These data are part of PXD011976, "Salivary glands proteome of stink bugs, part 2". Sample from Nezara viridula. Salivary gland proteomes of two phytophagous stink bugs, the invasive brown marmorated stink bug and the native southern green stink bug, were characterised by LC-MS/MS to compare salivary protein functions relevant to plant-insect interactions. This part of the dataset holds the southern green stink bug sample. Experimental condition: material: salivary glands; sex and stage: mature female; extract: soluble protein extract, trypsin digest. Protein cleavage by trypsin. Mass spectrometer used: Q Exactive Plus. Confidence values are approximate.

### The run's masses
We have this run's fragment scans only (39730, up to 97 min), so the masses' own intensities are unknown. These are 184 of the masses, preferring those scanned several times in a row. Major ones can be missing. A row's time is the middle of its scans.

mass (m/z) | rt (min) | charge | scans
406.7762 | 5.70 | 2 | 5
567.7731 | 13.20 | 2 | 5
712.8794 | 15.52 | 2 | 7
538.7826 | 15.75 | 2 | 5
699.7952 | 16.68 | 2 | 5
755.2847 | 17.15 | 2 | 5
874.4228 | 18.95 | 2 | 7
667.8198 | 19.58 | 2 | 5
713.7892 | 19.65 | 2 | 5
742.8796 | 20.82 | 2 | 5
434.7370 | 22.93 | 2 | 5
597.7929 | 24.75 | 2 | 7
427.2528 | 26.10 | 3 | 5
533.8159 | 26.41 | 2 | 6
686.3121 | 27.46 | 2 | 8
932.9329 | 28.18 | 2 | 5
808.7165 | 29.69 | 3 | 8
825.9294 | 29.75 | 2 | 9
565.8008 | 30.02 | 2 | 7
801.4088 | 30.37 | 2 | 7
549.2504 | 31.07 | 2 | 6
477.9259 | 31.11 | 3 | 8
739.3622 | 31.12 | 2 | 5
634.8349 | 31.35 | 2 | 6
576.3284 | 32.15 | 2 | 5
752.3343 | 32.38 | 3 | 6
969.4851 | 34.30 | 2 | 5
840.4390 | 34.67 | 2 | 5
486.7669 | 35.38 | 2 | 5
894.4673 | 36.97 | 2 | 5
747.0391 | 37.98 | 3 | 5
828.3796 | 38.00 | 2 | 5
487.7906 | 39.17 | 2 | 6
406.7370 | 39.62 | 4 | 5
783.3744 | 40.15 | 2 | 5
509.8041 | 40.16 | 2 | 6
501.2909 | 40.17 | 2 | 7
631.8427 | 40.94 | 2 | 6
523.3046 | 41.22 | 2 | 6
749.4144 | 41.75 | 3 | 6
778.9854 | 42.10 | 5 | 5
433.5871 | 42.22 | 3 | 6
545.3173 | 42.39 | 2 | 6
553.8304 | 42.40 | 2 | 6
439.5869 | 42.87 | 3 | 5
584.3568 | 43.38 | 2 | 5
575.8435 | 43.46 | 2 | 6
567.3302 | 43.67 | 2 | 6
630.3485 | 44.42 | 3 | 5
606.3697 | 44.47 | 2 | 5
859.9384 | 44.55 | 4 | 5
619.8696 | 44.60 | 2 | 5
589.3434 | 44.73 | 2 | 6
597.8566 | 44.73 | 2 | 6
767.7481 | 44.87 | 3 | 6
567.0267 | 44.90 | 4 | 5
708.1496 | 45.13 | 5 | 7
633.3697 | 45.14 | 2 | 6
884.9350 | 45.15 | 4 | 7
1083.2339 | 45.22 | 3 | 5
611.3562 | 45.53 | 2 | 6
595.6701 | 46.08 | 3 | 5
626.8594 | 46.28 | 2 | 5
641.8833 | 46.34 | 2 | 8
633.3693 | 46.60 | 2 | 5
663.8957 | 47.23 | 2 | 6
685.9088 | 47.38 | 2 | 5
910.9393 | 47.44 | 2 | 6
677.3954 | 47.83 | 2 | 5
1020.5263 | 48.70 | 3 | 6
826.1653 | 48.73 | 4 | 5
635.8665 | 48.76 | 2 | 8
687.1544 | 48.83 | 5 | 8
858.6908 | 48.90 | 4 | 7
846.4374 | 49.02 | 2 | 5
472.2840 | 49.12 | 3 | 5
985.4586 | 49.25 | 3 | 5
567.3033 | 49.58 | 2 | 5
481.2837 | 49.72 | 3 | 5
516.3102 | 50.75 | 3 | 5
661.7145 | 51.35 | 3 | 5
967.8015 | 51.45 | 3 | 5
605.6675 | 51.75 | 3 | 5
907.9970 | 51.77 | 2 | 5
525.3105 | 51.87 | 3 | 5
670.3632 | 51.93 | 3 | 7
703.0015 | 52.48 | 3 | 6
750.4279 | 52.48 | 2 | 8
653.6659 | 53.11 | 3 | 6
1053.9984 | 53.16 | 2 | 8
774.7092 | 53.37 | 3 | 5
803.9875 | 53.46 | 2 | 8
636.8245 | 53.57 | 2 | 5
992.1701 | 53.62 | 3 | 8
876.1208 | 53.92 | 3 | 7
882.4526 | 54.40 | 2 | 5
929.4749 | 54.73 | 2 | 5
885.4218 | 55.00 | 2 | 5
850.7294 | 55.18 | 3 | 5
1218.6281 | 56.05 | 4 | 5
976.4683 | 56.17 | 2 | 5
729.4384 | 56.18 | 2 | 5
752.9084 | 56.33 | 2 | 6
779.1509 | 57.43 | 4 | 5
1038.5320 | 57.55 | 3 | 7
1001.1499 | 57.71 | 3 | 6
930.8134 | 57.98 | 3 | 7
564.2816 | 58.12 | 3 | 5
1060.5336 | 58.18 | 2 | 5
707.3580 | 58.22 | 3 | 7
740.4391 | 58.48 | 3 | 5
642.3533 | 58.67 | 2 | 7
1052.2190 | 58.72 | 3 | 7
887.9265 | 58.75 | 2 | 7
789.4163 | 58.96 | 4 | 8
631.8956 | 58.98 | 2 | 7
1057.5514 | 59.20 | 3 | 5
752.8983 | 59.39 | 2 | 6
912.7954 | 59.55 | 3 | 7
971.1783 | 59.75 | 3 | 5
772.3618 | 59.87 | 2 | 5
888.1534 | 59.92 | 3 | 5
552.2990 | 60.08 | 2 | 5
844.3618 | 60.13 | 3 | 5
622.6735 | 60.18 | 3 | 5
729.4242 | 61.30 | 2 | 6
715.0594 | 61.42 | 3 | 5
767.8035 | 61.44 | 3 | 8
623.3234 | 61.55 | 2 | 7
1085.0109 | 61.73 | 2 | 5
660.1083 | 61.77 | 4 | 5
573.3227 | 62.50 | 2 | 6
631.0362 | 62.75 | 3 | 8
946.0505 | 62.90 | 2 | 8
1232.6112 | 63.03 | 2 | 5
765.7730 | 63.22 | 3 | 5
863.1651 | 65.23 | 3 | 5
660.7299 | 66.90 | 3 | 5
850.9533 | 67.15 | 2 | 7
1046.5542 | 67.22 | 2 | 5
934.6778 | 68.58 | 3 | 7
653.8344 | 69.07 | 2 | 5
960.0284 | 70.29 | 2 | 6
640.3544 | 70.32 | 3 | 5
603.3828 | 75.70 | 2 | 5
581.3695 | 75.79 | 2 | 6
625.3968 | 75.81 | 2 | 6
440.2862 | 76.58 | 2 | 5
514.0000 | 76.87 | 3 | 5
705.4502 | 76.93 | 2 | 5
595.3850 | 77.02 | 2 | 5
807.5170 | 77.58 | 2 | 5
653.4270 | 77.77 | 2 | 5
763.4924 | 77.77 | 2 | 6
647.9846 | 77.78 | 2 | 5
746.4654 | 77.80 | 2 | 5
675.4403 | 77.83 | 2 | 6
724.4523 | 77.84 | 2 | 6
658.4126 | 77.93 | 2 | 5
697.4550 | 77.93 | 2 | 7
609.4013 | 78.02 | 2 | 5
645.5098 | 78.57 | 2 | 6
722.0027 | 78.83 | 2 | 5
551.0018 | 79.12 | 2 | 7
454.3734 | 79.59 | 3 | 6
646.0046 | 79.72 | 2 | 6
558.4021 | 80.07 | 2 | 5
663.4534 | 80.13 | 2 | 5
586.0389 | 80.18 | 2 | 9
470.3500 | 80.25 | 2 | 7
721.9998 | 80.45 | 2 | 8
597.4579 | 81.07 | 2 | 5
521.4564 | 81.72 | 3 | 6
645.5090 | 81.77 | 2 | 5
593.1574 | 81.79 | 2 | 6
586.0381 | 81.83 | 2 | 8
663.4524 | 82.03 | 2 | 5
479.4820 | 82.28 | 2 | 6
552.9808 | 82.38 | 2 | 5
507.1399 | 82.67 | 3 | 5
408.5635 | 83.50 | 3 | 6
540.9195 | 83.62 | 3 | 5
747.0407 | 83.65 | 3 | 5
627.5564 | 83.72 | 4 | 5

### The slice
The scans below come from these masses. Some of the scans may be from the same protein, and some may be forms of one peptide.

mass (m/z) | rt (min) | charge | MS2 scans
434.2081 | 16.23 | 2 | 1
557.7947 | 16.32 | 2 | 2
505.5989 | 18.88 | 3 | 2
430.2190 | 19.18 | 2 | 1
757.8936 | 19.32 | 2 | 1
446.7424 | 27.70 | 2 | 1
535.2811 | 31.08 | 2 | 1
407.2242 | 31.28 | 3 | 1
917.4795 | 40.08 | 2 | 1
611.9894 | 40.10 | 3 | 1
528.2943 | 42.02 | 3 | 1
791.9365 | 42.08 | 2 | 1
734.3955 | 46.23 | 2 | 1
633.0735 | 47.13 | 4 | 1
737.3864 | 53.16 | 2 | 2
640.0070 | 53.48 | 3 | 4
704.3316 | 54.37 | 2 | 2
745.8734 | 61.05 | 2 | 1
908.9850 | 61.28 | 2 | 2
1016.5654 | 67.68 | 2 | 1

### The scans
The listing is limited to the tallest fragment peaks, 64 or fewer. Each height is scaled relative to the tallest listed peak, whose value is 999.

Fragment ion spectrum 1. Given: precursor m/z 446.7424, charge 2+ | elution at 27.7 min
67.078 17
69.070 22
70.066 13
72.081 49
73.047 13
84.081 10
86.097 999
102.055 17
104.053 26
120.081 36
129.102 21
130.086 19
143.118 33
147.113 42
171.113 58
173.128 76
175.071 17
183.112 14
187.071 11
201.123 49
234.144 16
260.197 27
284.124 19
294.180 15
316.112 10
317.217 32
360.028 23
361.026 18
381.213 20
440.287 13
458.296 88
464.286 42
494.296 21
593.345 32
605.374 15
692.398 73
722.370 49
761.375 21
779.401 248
Rank 1: LGEEFGIK (99%)
From: Asparagine synthetase [glutamine-hydrolyzing] (NEZAVI_LOCUS5602, A0A9P0EAP7)
Fragment matches: y1 at 147.11, y2 at 260.20, y3 at 317.22, y4 at 464.29, y6 at 722.37, b2 at 171.11, y1-H2O at 129.10, y1-NH3 at 130.09, y7-H2O at 761.38, a2 at 143.12, internal GE at 187.07, internal GEE at 316.11, immonium K-NH3 at 84.08, immonium L/I at 86.10, immonium E at 102.06, immonium F at 120.08

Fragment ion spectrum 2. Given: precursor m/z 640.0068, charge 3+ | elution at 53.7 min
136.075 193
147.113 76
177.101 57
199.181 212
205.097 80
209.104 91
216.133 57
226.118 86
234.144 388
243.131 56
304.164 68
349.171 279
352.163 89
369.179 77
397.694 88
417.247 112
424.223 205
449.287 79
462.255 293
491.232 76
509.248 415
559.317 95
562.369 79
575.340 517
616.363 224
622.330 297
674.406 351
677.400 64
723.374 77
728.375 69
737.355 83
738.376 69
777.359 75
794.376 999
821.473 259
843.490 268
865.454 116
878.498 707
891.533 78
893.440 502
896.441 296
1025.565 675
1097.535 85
Rank 1: HAVSNLDGVFGFVLIDSK (99%)
From: Asparagine synthetase [glutamine-hydrolyzing] (NEZAVI_LOCUS5602, A0A9P0EAP7)
Fragment matches: y1 at 147.11, y2 at 234.14, y3 at 349.17, y4 at 462.26, y5 at 575.34, y6 at 674.41, y7 at 821.47, y8 at 878.50, y9 at 1025.57, b2 at 209.10, b5 at 509.25, b6 at 622.33, b7 at 737.36, b7^2 at 369.18, b8 at 794.38, b8^2 at 397.69, b9 at 893.44, b11 at 1097.54, y2-H2O at 216.13, b5-H2O at 491.23, b8-NH3 at 777.36, a9 at 865.45, internal FG-CO at 177.10, internal FG at 205.10, internal GVF at 304.16, internal FGF at 352.16, internal GFVL at 417.25
Likely also present: HVLVILTDMSSYAEALR [z=3] - b4 at 449.29, y5 at 559.32, b5 at 562.37, b8 at 891.53, y8 at 896.44

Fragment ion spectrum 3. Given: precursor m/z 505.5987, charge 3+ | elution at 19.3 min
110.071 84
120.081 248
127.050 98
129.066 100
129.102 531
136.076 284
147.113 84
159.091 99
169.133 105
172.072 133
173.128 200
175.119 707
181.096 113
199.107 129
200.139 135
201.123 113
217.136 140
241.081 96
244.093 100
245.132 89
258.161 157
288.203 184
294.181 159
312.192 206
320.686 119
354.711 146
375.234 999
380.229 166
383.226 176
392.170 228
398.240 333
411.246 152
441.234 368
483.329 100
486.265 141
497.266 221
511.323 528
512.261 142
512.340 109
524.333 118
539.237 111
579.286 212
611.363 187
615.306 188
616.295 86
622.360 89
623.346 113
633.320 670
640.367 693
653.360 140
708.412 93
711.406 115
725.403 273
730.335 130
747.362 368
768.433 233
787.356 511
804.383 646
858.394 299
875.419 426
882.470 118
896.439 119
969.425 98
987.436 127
Rank 1: KAPTLEAGNEESLR (99%)
From: Asparagine synthetase [glutamine-hydrolyzing] (NEZAVI_LOCUS5602, A0A9P0EAP7)
Fragment matches: y1 at 175.12, y2 at 288.20, y3 at 375.23, y5 at 633.32, y6 at 747.36, y7 at 804.38, y8 at 875.42, b2 at 200.14, b4 at 398.24, b5 at 511.32, b6 at 640.37, b6^2 at 320.69, b7 at 711.41, b9 at 882.47, y4-H2O at 486.27, y5-H2O at 615.31, y5-NH3 at 616.30, y6-NH3 at 730.34, y7-NH3 at 787.36, y8-NH3 at 858.39, y9-NH3 at 987.44, b4-H2O at 380.23, b6-H2O at 622.36, a5 at 483.33, internal AG at 129.07, internal GN at 172.07, internal SL-CO at 173.13, internal PT-H2O at 181.10, internal PT at 199.11, internal SL at 201.12, internal NE at 244.09, internal PTL-H2O at 294.18, internal PTL at 312.19, internal APTL at 383.23, internal PTLE at 441.23
Likely also present: QEYDESGPSIVHR [z=3] - y3 at 411.25, y4 at 524.33, y5 at 611.36, y6 at 708.41

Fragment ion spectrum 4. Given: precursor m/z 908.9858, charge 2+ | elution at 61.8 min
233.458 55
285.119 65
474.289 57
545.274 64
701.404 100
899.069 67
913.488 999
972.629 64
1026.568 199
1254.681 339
Rank 1: SAFSGIDLLPN[+0.9840]NILWR (80%) / SAFSGIDLLPNN[+0.9840]ILWR (10%)
The doubt is over which residue is modified.
From: Asparagine synthetase [glutamine-hydrolyzing] (NEZAVI_LOCUS5602, A0A9P0EAP7)
Fragment matches (first sequence): y3 at 474.29, y5 at 701.40, y7 at 913.49, y8 at 1026.57, y10 at 1254.68, b6-H2O at 545.27

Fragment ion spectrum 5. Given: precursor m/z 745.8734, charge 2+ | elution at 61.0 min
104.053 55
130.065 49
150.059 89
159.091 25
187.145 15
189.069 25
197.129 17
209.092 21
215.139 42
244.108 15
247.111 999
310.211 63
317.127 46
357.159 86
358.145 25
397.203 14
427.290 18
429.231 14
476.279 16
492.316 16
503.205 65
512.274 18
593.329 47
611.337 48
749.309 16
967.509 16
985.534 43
Rank 1: LTIVDSIWGMQPM (99%)
From: Asparagine synthetase [glutamine-hydrolyzing] (NEZAVI_LOCUS5602, A0A9P0EAP7)
Fragment matches: y1 at 150.06, y2 at 247.11, y6 at 749.31, b2 at 215.14, b4 at 427.29, b9 at 985.53, y3-H2O at 357.16, y3-NH3 at 358.15, b2-H2O at 197.13, b3-H2O at 310.21, b6-H2O at 611.34, a2 at 187.15, internal GM at 189.07, internal WG at 244.11, internal GMQ at 317.13, internal TIVD at 429.23, internal WGMQ at 503.21, immonium M at 104.05, immonium W at 159.09

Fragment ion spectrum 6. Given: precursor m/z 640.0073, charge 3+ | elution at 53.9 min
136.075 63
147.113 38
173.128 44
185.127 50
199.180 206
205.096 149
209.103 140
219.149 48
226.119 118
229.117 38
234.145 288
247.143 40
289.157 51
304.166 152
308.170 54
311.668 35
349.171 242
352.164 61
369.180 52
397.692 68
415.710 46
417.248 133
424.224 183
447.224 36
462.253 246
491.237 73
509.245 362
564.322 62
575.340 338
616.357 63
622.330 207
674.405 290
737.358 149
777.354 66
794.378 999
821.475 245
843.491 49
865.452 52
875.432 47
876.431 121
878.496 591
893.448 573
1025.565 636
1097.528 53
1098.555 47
Same precursor as scan 2 and at about the same time. The peaks in common include scan 2's y2, y3, y4, y5, y6, y7, y8 and y9.
Rank 1: HAVSNLDGVFGFVLIDSK (99%)
From: Asparagine synthetase [glutamine-hydrolyzing] (NEZAVI_LOCUS5602, A0A9P0EAP7)
Fragment matches: y1 at 147.11, y2 at 234.15, y3 at 349.17, y4 at 462.25, y5 at 575.34, y6 at 674.41, y7 at 821.48, y8 at 878.50, y9 at 1025.57, b2 at 209.10, b3 at 308.17, b5 at 509.25, b6 at 622.33, b6^2 at 311.67, b7 at 737.36, b7^2 at 369.18, b8 at 794.38, b8^2 at 397.69, b9 at 893.45, b9^2 at 447.22, b11 at 1097.53, b5-H2O at 491.24, b8-NH3 at 777.35, b9-H2O at 875.43, b9-NH3 at 876.43, a9 at 865.45, internal FG at 205.10, internal VF-CO at 219.15, internal LD at 229.12, internal VF at 247.14, internal GVF at 304.17, internal FGF at 352.16, internal GFVL at 417.25

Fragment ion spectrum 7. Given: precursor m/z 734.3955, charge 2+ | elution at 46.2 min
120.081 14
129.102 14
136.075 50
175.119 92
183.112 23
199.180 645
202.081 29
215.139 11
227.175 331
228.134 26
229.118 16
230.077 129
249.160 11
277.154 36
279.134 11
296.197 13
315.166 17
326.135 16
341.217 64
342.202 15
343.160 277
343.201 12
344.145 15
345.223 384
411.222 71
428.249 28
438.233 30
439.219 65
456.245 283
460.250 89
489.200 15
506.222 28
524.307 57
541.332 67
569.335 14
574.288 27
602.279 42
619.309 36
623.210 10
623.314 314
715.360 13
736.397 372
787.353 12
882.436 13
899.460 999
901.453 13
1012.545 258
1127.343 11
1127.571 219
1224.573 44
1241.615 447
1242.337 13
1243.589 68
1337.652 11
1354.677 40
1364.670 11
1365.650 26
Rank 1: LLNDIYLYDGLR (99%)
From: Asparagine synthetase [glutamine-hydrolyzing] (NEZAVI_LOCUS5602, A0A9P0EAP7)
Fragment matches: y1 at 175.12, y3 at 345.22, y4 at 460.25, y5 at 623.31, y6 at 736.40, y7 at 899.46, y8 at 1012.55, y9 at 1127.57, y10 at 1241.62, b2 at 227.18, b3 at 341.22, b4 at 456.25, y7-NH3 at 882.44, b4-H2O at 438.23, b4-NH3 at 439.22, b6-NH3 at 715.36, a2 at 199.18, a4 at 428.25, internal ND-CO at 202.08, internal LN at 228.13, internal DI at 229.12, internal ND at 230.08, internal IY-CO at 249.16, internal IY at 277.15, internal LND at 343.16, internal NDIY at 506.22, immonium Y at 136.08

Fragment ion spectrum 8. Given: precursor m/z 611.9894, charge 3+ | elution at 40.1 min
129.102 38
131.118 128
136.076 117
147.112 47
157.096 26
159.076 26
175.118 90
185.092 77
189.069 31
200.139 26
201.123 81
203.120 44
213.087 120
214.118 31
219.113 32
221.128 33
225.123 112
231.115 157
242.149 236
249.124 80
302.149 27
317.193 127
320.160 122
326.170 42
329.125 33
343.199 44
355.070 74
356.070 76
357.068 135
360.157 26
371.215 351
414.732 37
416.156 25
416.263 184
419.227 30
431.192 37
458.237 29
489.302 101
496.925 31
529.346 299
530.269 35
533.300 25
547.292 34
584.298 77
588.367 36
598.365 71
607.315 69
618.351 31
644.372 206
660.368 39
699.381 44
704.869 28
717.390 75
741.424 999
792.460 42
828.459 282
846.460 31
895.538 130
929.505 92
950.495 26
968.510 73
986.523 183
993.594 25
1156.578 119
Rank 1: IQTFAVGMGTSPDIVAAR (99%)
From: Asparagine synthetase [glutamine-hydrolyzing] (NEZAVI_LOCUS5602, A0A9P0EAP7)
Fragment matches: y1 at 175.12, y3 at 317.19, y4 at 416.26, y5 at 529.35, y6 at 644.37, y7 at 741.42, y7^2 at 371.22, y8 at 828.46, y8^2 at 414.73, y9 at 929.51, y10 at 986.52, b2 at 242.15, b3 at 343.20, b6 at 660.37, b7 at 717.39, y10-H2O at 968.51, y12-H2O at 1156.58, b2-NH3 at 225.12, b3-NH3 at 326.17, b7-H2O at 699.38, internal VG-CO at 129.10, internal VG at 157.10, internal GT at 159.08, internal SP at 185.09, internal GM at 189.07, internal PD at 213.09, internal FA at 219.11, internal TF-CO at 221.13, internal TF at 249.12, internal TFA-H2O at 302.15, internal TFA at 320.16, internal TFAV at 419.23

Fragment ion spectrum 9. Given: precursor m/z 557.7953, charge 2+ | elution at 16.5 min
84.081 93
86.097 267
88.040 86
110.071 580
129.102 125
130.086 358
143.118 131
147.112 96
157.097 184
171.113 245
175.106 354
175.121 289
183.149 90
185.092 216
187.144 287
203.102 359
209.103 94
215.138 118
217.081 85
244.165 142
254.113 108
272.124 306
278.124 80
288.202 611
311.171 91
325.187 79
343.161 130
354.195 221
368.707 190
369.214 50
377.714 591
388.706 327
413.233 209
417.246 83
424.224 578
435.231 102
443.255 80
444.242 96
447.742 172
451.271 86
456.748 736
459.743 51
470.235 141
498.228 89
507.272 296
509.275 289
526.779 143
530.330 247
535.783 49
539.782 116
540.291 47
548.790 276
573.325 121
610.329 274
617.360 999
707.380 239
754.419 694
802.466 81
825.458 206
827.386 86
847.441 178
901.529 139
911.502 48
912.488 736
Rank 1: TTSAHSLELR (99%)
From: Asparagine synthetase [glutamine-hydrolyzing] (NEZAVI_LOCUS5602, A0A9P0EAP7)
Fragment matches: y1 at 175.12, y2 at 288.20, y3 at 417.25, y4 at 530.33, y5 at 617.36, y6 at 754.42, y6^2 at 377.71, y7 at 825.46, y7^2 at 413.23, y8 at 912.49, y8^2 at 456.75, y9^2 at 507.27, b2 at 203.10, b5 at 498.23, b8 at 827.39, y6-H2O^2 at 368.71, y8-H2O^2 at 447.74, b2-H2O at 185.09, b3-H2O at 272.12, b4-H2O at 343.16, a2 at 175.11, a5 at 470.24, p-H2O^2 at 548.79, internal AH at 209.10, immonium L/I at 86.10, immonium H at 110.07

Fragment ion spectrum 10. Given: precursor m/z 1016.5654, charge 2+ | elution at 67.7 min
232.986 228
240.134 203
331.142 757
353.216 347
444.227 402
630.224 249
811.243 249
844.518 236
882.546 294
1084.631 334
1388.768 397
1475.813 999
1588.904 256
Rank 1: IGC[+57.0215]LLSGGLDSSLIAALLMK (60%)
From: Asparagine synthetase [glutamine-hydrolyzing] (NEZAVI_LOCUS5602, A0A9P0EAP7), if the peptide is right
Fragment matches: y14 at 1388.77, y15 at 1475.81, y16 at 1588.90, b3 at 331.14, b4 at 444.23

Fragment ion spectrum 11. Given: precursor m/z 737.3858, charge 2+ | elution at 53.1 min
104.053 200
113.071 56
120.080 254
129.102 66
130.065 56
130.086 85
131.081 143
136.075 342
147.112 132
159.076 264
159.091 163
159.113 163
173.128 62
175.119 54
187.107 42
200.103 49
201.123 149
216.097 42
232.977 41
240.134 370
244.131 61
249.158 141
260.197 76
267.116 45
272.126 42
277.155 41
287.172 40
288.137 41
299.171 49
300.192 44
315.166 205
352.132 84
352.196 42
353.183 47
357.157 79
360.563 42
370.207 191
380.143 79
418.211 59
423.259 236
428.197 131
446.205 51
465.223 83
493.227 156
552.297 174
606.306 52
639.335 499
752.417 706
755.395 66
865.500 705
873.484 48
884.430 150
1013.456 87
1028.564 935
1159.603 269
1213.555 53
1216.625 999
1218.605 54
Rank 1: ASVGMYILSEYIK (99%)
From: Asparagine synthetase [glutamine-hydrolyzing] (NEZAVI_LOCUS5602, A0A9P0EAP7)
Fragment matches: y1 at 147.11, y2 at 260.20, y3 at 423.26, y4 at 552.30, y5 at 639.34, y6 at 752.42, y7 at 865.50, y8 at 1028.56, y9 at 1159.60, y10 at 1216.63, b2 at 159.08, b4 at 315.17, b5 at 446.21, y1-H2O at 129.10, y1-NH3 at 130.09, b3-H2O at 240.13, b5-H2O at 428.20, a2 at 131.08, a4 at 287.17, a5 at 418.21, internal SV-CO at 159.11, internal LS-CO at 173.13, internal SV at 187.11, internal LS at 201.12, internal YI-CO at 249.16, internal YI at 277.16, internal VGM at 288.14, internal GMY at 352.13, internal SEY at 380.14, internal LSEY at 493.23, immonium M at 104.05, immonium Y at 136.08

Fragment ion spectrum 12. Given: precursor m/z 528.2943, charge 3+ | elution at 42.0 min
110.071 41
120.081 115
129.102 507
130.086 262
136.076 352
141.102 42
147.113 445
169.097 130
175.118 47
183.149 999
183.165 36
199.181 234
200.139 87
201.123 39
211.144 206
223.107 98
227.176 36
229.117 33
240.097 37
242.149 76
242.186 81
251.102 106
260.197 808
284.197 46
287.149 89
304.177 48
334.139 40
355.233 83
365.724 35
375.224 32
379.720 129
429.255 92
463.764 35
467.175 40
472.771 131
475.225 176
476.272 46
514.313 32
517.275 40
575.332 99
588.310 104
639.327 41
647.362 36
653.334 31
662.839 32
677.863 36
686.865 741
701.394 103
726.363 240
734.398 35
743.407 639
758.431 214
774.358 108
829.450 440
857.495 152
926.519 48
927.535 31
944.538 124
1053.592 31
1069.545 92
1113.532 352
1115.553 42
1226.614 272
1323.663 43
Rank 1: PIFRPFVSYTDLK (99%)
From: Asparagine synthetase [glutamine-hydrolyzing] (NEZAVI_LOCUS5602, A0A9P0EAP7)
Fragment matches: y1 at 147.11, y2 at 260.20, y3 at 375.22, y4 at 476.27, y5 at 639.33, y6 at 726.36, y9 at 1069.55, y11^2 at 686.87, y12^2 at 743.41, b2 at 211.14, b4 at 514.31, b6 at 758.43, b6^2 at 379.72, b7 at 857.50, b7^2 at 429.26, b8 at 944.54, b8^2 at 472.77, b11 at 1323.66, y1-H2O at 129.10, y1-NH3 at 130.09, y2-H2O at 242.19, y11-H2O^2 at 677.86, y12-H2O^2 at 734.40, b8-H2O at 926.52, b8-H2O^2 at 463.76, b11-H2O^2 at 653.33, a2 at 183.15, internal DL-CO at 201.12, internal SY-CO at 223.11, internal DL at 229.12, internal SY at 251.10, internal FR at 304.18, internal SYTD at 467.18, immonium F at 120.08, immonium Y at 136.08

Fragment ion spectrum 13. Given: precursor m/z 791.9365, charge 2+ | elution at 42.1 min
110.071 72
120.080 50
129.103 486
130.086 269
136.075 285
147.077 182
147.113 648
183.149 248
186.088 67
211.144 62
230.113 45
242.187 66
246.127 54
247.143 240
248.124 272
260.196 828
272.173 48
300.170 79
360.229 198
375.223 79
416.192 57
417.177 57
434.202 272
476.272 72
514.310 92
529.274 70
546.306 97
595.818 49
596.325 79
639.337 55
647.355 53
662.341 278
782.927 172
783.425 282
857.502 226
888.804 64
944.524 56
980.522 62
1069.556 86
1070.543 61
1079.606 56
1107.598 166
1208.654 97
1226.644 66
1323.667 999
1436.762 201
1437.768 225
The same neutral mass as scan 12, in a different charge state and at about the same time. Shared peaks include that scan's b8, b11, y1, y2, y3, y4, y5 and y9.
Rank 1: PIFRPFVSYTDLK (99%)
From: Asparagine synthetase [glutamine-hydrolyzing] (NEZAVI_LOCUS5602, A0A9P0EAP7)
Fragment matches: y1 at 147.11, y2 at 260.20, y3 at 375.22, y4 at 476.27, y5 at 639.34, y9 at 1069.56, b2 at 211.14, b4 at 514.31, b7 at 857.50, b8 at 944.52, b9 at 1107.60, b10 at 1208.65, b11 at 1323.67, b11^2 at 662.34, b12 at 1436.76, y1-H2O at 129.10, y1-NH3 at 130.09, y2-H2O at 242.19, b10-H2O^2 at 595.82, a2 at 183.15, a9 at 1079.61, p-H2O^2 at 782.93, p-NH3^2 at 783.43, internal FV at 247.14, immonium F at 120.08, immonium Y at 136.08, b12+i at 1437.77

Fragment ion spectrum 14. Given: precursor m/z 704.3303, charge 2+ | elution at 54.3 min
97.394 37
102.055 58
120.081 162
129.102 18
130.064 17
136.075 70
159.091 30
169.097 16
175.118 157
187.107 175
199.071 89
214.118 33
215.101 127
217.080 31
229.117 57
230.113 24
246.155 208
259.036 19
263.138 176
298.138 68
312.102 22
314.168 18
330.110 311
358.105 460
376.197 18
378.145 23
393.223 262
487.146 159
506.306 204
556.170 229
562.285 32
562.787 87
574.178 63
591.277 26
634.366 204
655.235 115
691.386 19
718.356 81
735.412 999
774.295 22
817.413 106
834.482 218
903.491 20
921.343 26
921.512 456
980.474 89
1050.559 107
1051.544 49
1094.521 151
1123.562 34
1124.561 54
Rank 1: C[+39.9949]DVESVTQLFAR (75%)
From: Asparagine synthetase [glutamine-hydrolyzing] (NEZAVI_LOCUS5602, A0A9P0EAP7), if the peptide is right
Fragment matches: y1 at 175.12, y2 at 246.16, y3 at 393.22, y4 at 506.31, y5 at 634.37, y6 at 735.41, y7 at 834.48, y8 at 921.51, y9 at 1050.56, b2 at 259.04, b3 at 358.11, b4 at 487.15, b5 at 574.18, b7 at 774.30, y3-NH3 at 376.20, b5-H2O at 556.17, b6-H2O at 655.24, a3 at 330.11, internal SV-H2O at 169.10, internal SV at 187.11, internal ES-H2O at 199.07, internal DV at 215.10, internal ES at 217.08, internal VE at 229.12, internal TQ at 230.11, immonium E at 102.06, immonium F at 120.08

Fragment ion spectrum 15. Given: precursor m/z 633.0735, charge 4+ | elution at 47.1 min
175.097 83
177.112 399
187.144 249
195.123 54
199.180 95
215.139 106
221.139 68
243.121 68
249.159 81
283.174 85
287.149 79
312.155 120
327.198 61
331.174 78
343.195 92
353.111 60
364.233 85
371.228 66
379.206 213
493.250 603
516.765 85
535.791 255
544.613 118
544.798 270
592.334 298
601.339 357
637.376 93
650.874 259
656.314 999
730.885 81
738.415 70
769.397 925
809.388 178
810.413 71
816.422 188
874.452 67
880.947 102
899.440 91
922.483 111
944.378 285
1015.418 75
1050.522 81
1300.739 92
Rank 1: ILHEFPHLTLVC[+57.0215]NGELYNFGR (99%)
From: Asparagine synthetase [glutamine-hydrolyzing] (NEZAVI_LOCUS5602, A0A9P0EAP7)
Fragment matches: y3 at 379.21, y4 at 493.25, y5 at 656.31, y6 at 769.40, b3 at 364.23, b7 at 874.45, b9^2 at 544.80, b10^2 at 601.34, b11 at 1300.74, b11^2 at 650.87, b12^2 at 730.89, b14^2 at 816.42, b14^3 at 544.61, b15^2 at 880.95, b9-H2O^2 at 535.79, b10-H2O^2 at 592.33, a2 at 199.18, internal LT-CO at 187.14, internal LT at 215.14

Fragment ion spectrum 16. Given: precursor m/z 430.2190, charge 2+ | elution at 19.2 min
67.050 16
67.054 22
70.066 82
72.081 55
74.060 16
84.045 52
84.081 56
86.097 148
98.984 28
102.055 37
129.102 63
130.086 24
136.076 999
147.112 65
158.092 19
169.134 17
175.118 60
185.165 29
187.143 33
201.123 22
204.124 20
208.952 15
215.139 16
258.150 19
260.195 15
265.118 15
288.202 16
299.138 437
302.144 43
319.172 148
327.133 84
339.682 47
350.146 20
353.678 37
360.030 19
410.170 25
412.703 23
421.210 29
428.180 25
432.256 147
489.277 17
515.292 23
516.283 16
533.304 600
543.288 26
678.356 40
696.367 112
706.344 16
Rank 1: YYTIGSR (99%)
From: Asparagine synthetase [glutamine-hydrolyzing] (NEZAVI_LOCUS5602, A0A9P0EAP7)
Fragment matches: y1 at 175.12, y3 at 319.17, y4 at 432.26, y5 at 533.30, y6 at 696.37, b2 at 327.13, b3 at 428.18, y1-NH3 at 158.09, y3-NH3 at 302.14, y5-H2O at 515.29, y5-H2O^2 at 258.15, y6-H2O at 678.36, y6-H2O^2 at 339.68, b3-H2O at 410.17, a2 at 299.14, p-H2O^2 at 421.21, internal TI-CO at 187.14, internal TI at 215.14, internal YT at 265.12, immonium T at 74.06, immonium L/I at 86.10, immonium Y at 136.08

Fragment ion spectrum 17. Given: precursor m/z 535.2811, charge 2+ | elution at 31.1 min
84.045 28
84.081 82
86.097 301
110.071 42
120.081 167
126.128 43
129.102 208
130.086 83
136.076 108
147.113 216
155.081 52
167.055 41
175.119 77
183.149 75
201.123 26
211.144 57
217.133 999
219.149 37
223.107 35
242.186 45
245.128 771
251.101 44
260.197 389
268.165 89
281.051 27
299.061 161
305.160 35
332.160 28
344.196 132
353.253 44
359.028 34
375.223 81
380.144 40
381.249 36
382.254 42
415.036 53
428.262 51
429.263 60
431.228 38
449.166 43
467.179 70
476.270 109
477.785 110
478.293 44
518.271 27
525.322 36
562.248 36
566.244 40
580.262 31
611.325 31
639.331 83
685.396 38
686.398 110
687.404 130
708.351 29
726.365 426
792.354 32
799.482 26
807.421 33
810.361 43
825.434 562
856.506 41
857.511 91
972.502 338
Compared with scan 13, the neutral mass is about 513.31 Da lighter. The peaks in common include that scan's y1, y2, y3, y4 and y5. Shifted by that mass: that scan's b7 to 344.20 (b3 here), b11 to 810.36 (b7 here).
Rank 1: PFVSYTDLK (99%)
From: Asparagine synthetase [glutamine-hydrolyzing] (NEZAVI_LOCUS5602, A0A9P0EAP7)
Fragment matches: y1 at 147.11, y2 at 260.20, y3 at 375.22, y4 at 476.27, y5 at 639.33, y6 at 726.37, y7 at 825.43, y8 at 972.50, b2 at 245.13, b3 at 344.20, b4 at 431.23, b7 at 810.36, y1-H2O at 129.10, y1-NH3 at 130.09, y2-H2O at 242.19, y6-H2O at 708.35, y7-H2O at 807.42, b7-H2O at 792.35, a2 at 217.13, internal SY-CO at 223.11, internal SY at 251.10, internal YTD at 380.14, internal SYTD at 467.18, immonium K-NH3 at 84.08, immonium L/I at 86.10, immonium F at 120.08, immonium Y at 136.08

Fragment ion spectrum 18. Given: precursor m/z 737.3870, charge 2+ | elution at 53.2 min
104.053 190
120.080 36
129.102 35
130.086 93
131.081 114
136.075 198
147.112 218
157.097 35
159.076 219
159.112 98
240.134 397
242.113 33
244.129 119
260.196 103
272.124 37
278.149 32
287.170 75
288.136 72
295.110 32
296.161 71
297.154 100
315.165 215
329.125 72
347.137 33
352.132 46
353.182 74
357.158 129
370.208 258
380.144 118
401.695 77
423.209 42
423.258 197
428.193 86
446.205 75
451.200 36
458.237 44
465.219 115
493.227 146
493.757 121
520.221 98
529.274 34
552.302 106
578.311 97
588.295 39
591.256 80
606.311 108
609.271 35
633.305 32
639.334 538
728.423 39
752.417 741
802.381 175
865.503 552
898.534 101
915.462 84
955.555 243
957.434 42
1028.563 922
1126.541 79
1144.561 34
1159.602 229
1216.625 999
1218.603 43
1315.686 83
Same precursor as scan 11 and at about the same time. Recurring here: that scan's y3, y4, y5, y6, y7, y8, y9 and y10.
Rank 1: ASVGMYILSEYIK (99%)
From: Asparagine synthetase [glutamine-hydrolyzing] (NEZAVI_LOCUS5602, A0A9P0EAP7)
Fragment matches: y1 at 147.11, y2 at 260.20, y3 at 423.26, y4 at 552.30, y5 at 639.33, y6 at 752.42, y7 at 865.50, y8 at 1028.56, y9 at 1159.60, y10 at 1216.63, y11 at 1315.69, b2 at 159.08, b4 at 315.17, b5 at 446.21, b6 at 609.27, y1-H2O at 129.10, y1-NH3 at 130.09, b3-H2O at 240.13, b4-H2O at 297.15, b5-H2O at 428.19, b6-H2O at 591.26, a2 at 131.08, a4 at 287.17, internal VG at 157.10, internal SVG at 244.13, internal VGM at 288.14, internal MY at 295.11, internal GMY at 352.13, internal SEY at 380.14, internal VGMY at 451.20, internal GMYI at 465.22, internal LSEY at 493.23, immonium M at 104.05, immonium Y at 136.08

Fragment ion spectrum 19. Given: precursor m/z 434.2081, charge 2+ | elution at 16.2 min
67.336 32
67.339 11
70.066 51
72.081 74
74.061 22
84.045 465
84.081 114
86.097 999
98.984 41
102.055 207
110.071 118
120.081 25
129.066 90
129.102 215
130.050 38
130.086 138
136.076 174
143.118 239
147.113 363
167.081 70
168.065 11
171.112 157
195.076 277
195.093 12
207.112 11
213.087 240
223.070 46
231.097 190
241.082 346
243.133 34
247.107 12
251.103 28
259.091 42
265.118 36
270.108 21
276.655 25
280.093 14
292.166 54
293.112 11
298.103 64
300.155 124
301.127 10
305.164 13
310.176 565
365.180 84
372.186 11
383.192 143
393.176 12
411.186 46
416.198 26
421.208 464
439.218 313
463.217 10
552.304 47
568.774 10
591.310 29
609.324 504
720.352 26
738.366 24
Rank 1: EEGLEYK (99%)
From: Asparagine synthetase [glutamine-hydrolyzing] (NEZAVI_LOCUS5602, A0A9P0EAP7)
Fragment matches: y1 at 147.11, y2 at 310.18, y3 at 439.22, y4 at 552.30, y4^2 at 276.66, y5 at 609.32, y5^2 at 305.16, y6 at 738.37, b2 at 259.09, y1-H2O at 129.10, y1-NH3 at 130.09, y2-H2O at 292.17, y3-H2O at 421.21, y5-H2O at 591.31, y6-H2O at 720.35, b2-H2O at 241.08, b3-H2O at 298.10, b4-H2O at 411.19, a1 at 102.06, a2 at 231.10, internal GL-CO at 143.12, internal GL at 171.11, internal LE at 243.13, internal EY-CO at 265.12, internal EY at 293.11, internal EGL at 300.16, internal GLEY at 463.22, immonium E-H2O at 84.05, immonium K-NH3 at 84.08, immonium L/I at 86.10, immonium Y at 136.08

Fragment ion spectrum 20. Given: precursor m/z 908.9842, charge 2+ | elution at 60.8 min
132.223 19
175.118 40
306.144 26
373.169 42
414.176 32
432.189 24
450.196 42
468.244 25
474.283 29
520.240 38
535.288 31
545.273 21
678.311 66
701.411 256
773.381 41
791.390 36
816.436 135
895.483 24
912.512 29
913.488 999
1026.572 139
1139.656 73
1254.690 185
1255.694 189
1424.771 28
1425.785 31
Rank 1: SAFSGIDLLPN[+0.9840]NILWR (95%)
From: Asparagine synthetase [glutamine-hydrolyzing] (NEZAVI_LOCUS5602, A0A9P0EAP7)
Fragment matches: y1 at 175.12, y3 at 474.28, y5 at 701.41, y6 at 816.44, y7 at 913.49, y8 at 1026.57, y9 at 1139.66, y10 at 1254.69, y12 at 1424.77, b3 at 306.14, b5 at 450.20, b7 at 678.31, b8 at 791.39, b5-H2O at 432.19, b6-H2O at 545.27, b8-H2O at 773.38, internal SGID at 373.17, y10+i at 1255.69, y12+i at 1425.79

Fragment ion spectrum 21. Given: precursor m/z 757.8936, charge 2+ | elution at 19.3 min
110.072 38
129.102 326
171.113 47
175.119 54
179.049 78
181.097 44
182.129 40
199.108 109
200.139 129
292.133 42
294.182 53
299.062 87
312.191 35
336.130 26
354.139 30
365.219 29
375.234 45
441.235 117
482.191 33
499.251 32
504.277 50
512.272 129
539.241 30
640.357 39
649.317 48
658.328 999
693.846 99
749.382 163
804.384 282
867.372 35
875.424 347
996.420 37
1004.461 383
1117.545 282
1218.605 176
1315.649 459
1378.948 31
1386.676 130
The same neutral mass as scan 3, in a different charge state and at about the same time. Shared peaks include scan 3's b2, y1, y3, y7 and y8.
Rank 1: KAPTLEAGNEESLR (99%)
From: Asparagine synthetase [glutamine-hydrolyzing] (NEZAVI_LOCUS5602, A0A9P0EAP7)
Fragment matches: y1 at 175.12, y3 at 375.23, y4 at 504.28, y7 at 804.38, y8 at 875.42, y9 at 1004.46, y10 at 1117.55, y11 at 1218.61, y12 at 1315.65, y12^2 at 658.33, y13 at 1386.68, y13^2 at 693.85, b2 at 200.14, y12-H2O^2 at 649.32, b2-H2O at 182.13, p-NH3^2 at 749.38, internal PT-CO at 171.11, internal PT-H2O at 181.10, internal PT at 199.11, internal PTL-H2O at 294.18, internal PTL at 312.19, internal PTLE at 441.24, internal PTLEA at 512.27

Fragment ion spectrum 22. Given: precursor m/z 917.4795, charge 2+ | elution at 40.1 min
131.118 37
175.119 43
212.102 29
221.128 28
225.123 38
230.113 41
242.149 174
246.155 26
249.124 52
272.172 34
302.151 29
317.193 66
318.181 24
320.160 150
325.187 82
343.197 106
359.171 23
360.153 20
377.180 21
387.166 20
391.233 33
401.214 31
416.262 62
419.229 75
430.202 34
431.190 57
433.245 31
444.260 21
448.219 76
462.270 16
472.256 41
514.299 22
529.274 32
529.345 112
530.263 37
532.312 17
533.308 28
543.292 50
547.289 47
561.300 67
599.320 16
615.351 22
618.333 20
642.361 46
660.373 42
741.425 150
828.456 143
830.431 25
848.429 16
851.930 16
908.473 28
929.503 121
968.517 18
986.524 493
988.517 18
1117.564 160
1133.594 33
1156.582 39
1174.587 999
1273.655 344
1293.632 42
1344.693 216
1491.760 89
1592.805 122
Same neutral mass as scan 8, at another charge and at about the same time. The peaks in common include scan 8's y1, y3, y4, y5, y7, y8, y9 and y10.
Rank 1: IQTFAVGMGTSPDIVAAR (99%)
From: Asparagine synthetase [glutamine-hydrolyzing] (NEZAVI_LOCUS5602, A0A9P0EAP7)
Fragment matches: y1 at 175.12, y2 at 246.16, y3 at 317.19, y4 at 416.26, y5 at 529.35, y7 at 741.43, y8 at 828.46, y9 at 929.50, y10 at 986.52, y11 at 1117.56, y12 at 1174.59, y13 at 1273.66, y14 at 1344.69, y15 at 1491.76, y16 at 1592.81, b2 at 242.15, b3 at 343.20, b5 at 561.30, b6 at 660.37, b8 at 848.43, y10-H2O at 968.52, y12-H2O at 1156.58, y17-H2O^2 at 851.93, b2-NH3 at 225.12, b3-H2O at 325.19, b4-H2O at 472.26, b5-H2O at 543.29, b6-H2O at 642.36, a5 at 533.31, p-H2O^2 at 908.47, internal QT-H2O at 212.10, internal TF-CO at 221.13, internal QT at 230.11, internal TF at 249.12, internal TFA-H2O at 302.15, internal FAV at 318.18, internal TFA at 320.16, internal AVGM at 359.17, internal QTF at 377.18, internal TFAV at 419.23, internal QTFA at 448.22

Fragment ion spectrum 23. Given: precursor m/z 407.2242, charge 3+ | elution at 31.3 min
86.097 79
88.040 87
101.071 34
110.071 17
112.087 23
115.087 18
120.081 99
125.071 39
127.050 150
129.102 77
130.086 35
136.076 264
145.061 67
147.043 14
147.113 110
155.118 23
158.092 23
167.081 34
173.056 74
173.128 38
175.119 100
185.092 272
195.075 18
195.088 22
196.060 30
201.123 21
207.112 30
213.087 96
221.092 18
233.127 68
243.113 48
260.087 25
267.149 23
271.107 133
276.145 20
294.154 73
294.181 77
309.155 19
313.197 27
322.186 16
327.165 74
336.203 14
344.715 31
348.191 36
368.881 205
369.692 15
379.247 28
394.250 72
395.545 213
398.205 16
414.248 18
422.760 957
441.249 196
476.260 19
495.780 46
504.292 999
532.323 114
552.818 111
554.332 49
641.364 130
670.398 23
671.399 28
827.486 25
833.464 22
Rank 1: DPYGVRPLFR (99%)
From: Asparagine synthetase [glutamine-hydrolyzing] (NEZAVI_LOCUS5602, A0A9P0EAP7)
Fragment matches: y1 at 175.12, y2 at 322.19, y4 at 532.32, y5^2 at 344.72, y6^2 at 394.25, y7^2 at 422.76, y8^2 at 504.29, y9^2 at 552.82, y9^3 at 368.88, b2 at 213.09, y1-NH3 at 158.09, y5-NH3 at 671.40, y5-NH3^2 at 336.20, y7-NH3 at 827.49, y7-NH3^2 at 414.25, y8-NH3^2 at 495.78, b2-H2O at 195.08, a1 at 88.04, a2 at 185.09, internal YG at 221.09, internal GVR at 313.20, internal YGVR at 476.26, immonium L/I at 86.10, immonium R-NH3 at 112.09, immonium F at 120.08, immonium Y at 136.08
Likely also present: GDSIFFK [z=2] - y1 at 147.11, b2 at 173.06, b3 at 260.09, y2 at 294.18, y3 at 441.25, y4 at 554.33, y5 at 641.36

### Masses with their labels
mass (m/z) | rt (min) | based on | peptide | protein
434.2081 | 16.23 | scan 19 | EEGLEYK | Asparagine synthetase [glutamine-hydrolyzing] (A0A9P0EAP7)
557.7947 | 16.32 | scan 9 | TTSAHSLELR | Asparagine synthetase [glutamine-hydrolyzing] (A0A9P0EAP7)
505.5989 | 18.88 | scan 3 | KAPTLEAGNEESLR | Asparagine synthetase [glutamine-hydrolyzing] (A0A9P0EAP7)
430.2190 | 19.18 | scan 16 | YYTIGSR | Asparagine synthetase [glutamine-hydrolyzing] (A0A9P0EAP7)
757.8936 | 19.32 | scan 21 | KAPTLEAGNEESLR | Asparagine synthetase [glutamine-hydrolyzing] (A0A9P0EAP7)
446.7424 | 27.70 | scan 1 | LGEEFGIK | Asparagine synthetase [glutamine-hydrolyzing] (A0A9P0EAP7)
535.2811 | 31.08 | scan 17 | PFVSYTDLK | Asparagine synthetase [glutamine-hydrolyzing] (A0A9P0EAP7)
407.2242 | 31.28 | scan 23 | DPYGVRPLFR | Asparagine synthetase [glutamine-hydrolyzing] (A0A9P0EAP7)
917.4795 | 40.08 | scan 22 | IQTFAVGMGTSPDIVAAR | Asparagine synthetase [glutamine-hydrolyzing] (A0A9P0EAP7)
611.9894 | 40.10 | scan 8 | IQTFAVGMGTSPDIVAAR | Asparagine synthetase [glutamine-hydrolyzing] (A0A9P0EAP7)
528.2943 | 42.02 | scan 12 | PIFRPFVSYTDLK | Asparagine synthetase [glutamine-hydrolyzing] (A0A9P0EAP7)
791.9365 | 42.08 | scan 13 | PIFRPFVSYTDLK | Asparagine synthetase [glutamine-hydrolyzing] (A0A9P0EAP7)
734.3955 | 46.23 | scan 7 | LLNDIYLYDGLR | Asparagine synthetase [glutamine-hydrolyzing] (A0A9P0EAP7)
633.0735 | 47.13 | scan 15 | ILHEFPHLTLVC[+57.0215]NGELYNFGR | Asparagine synthetase [glutamine-hydrolyzing] (A0A9P0EAP7)
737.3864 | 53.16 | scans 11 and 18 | ASVGMYILSEYIK | Asparagine synthetase [glutamine-hydrolyzing] (A0A9P0EAP7)
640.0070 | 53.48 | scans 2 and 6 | HAVSNLDGVFGFVLIDSK | Asparagine synthetase [glutamine-hydrolyzing] (A0A9P0EAP7)
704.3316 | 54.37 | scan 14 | C[+39.9949]DVESVTQLFAR (uncertain) | Asparagine synthetase [glutamine-hydrolyzing] (A0A9P0EAP7), if the peptide is right
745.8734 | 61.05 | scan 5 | LTIVDSIWGMQPM | Asparagine synthetase [glutamine-hydrolyzing] (A0A9P0EAP7)
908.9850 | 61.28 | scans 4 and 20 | SAFSGIDLLPN[+0.9840]NILWR | Asparagine synthetase [glutamine-hydrolyzing] (A0A9P0EAP7)
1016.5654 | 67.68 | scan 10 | IGC[+57.0215]LLSGGLDSSLIAALLMK (uncertain) | Asparagine synthetase [glutamine-hydrolyzing] (A0A9P0EAP7), if the peptide is right

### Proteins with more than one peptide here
- Scans 1, 2, 3, 4, 5, 6, 7, 8, 9, 11, 12, 13, 15, 16, 17, 18, 19, 20, 21, 22 and 23: 15 peptides of Asparagine synthetase [glutamine-hydrolyzing] (NEZAVI_LOCUS5602, A0A9P0EAP7). These scans cover residues 51-92, 113-130, 139-148, 214-233, 281-305, 346-358, 384-409, 413-422 and 455-470 of its 565 residues. Scans 10 and 14 may belong here too.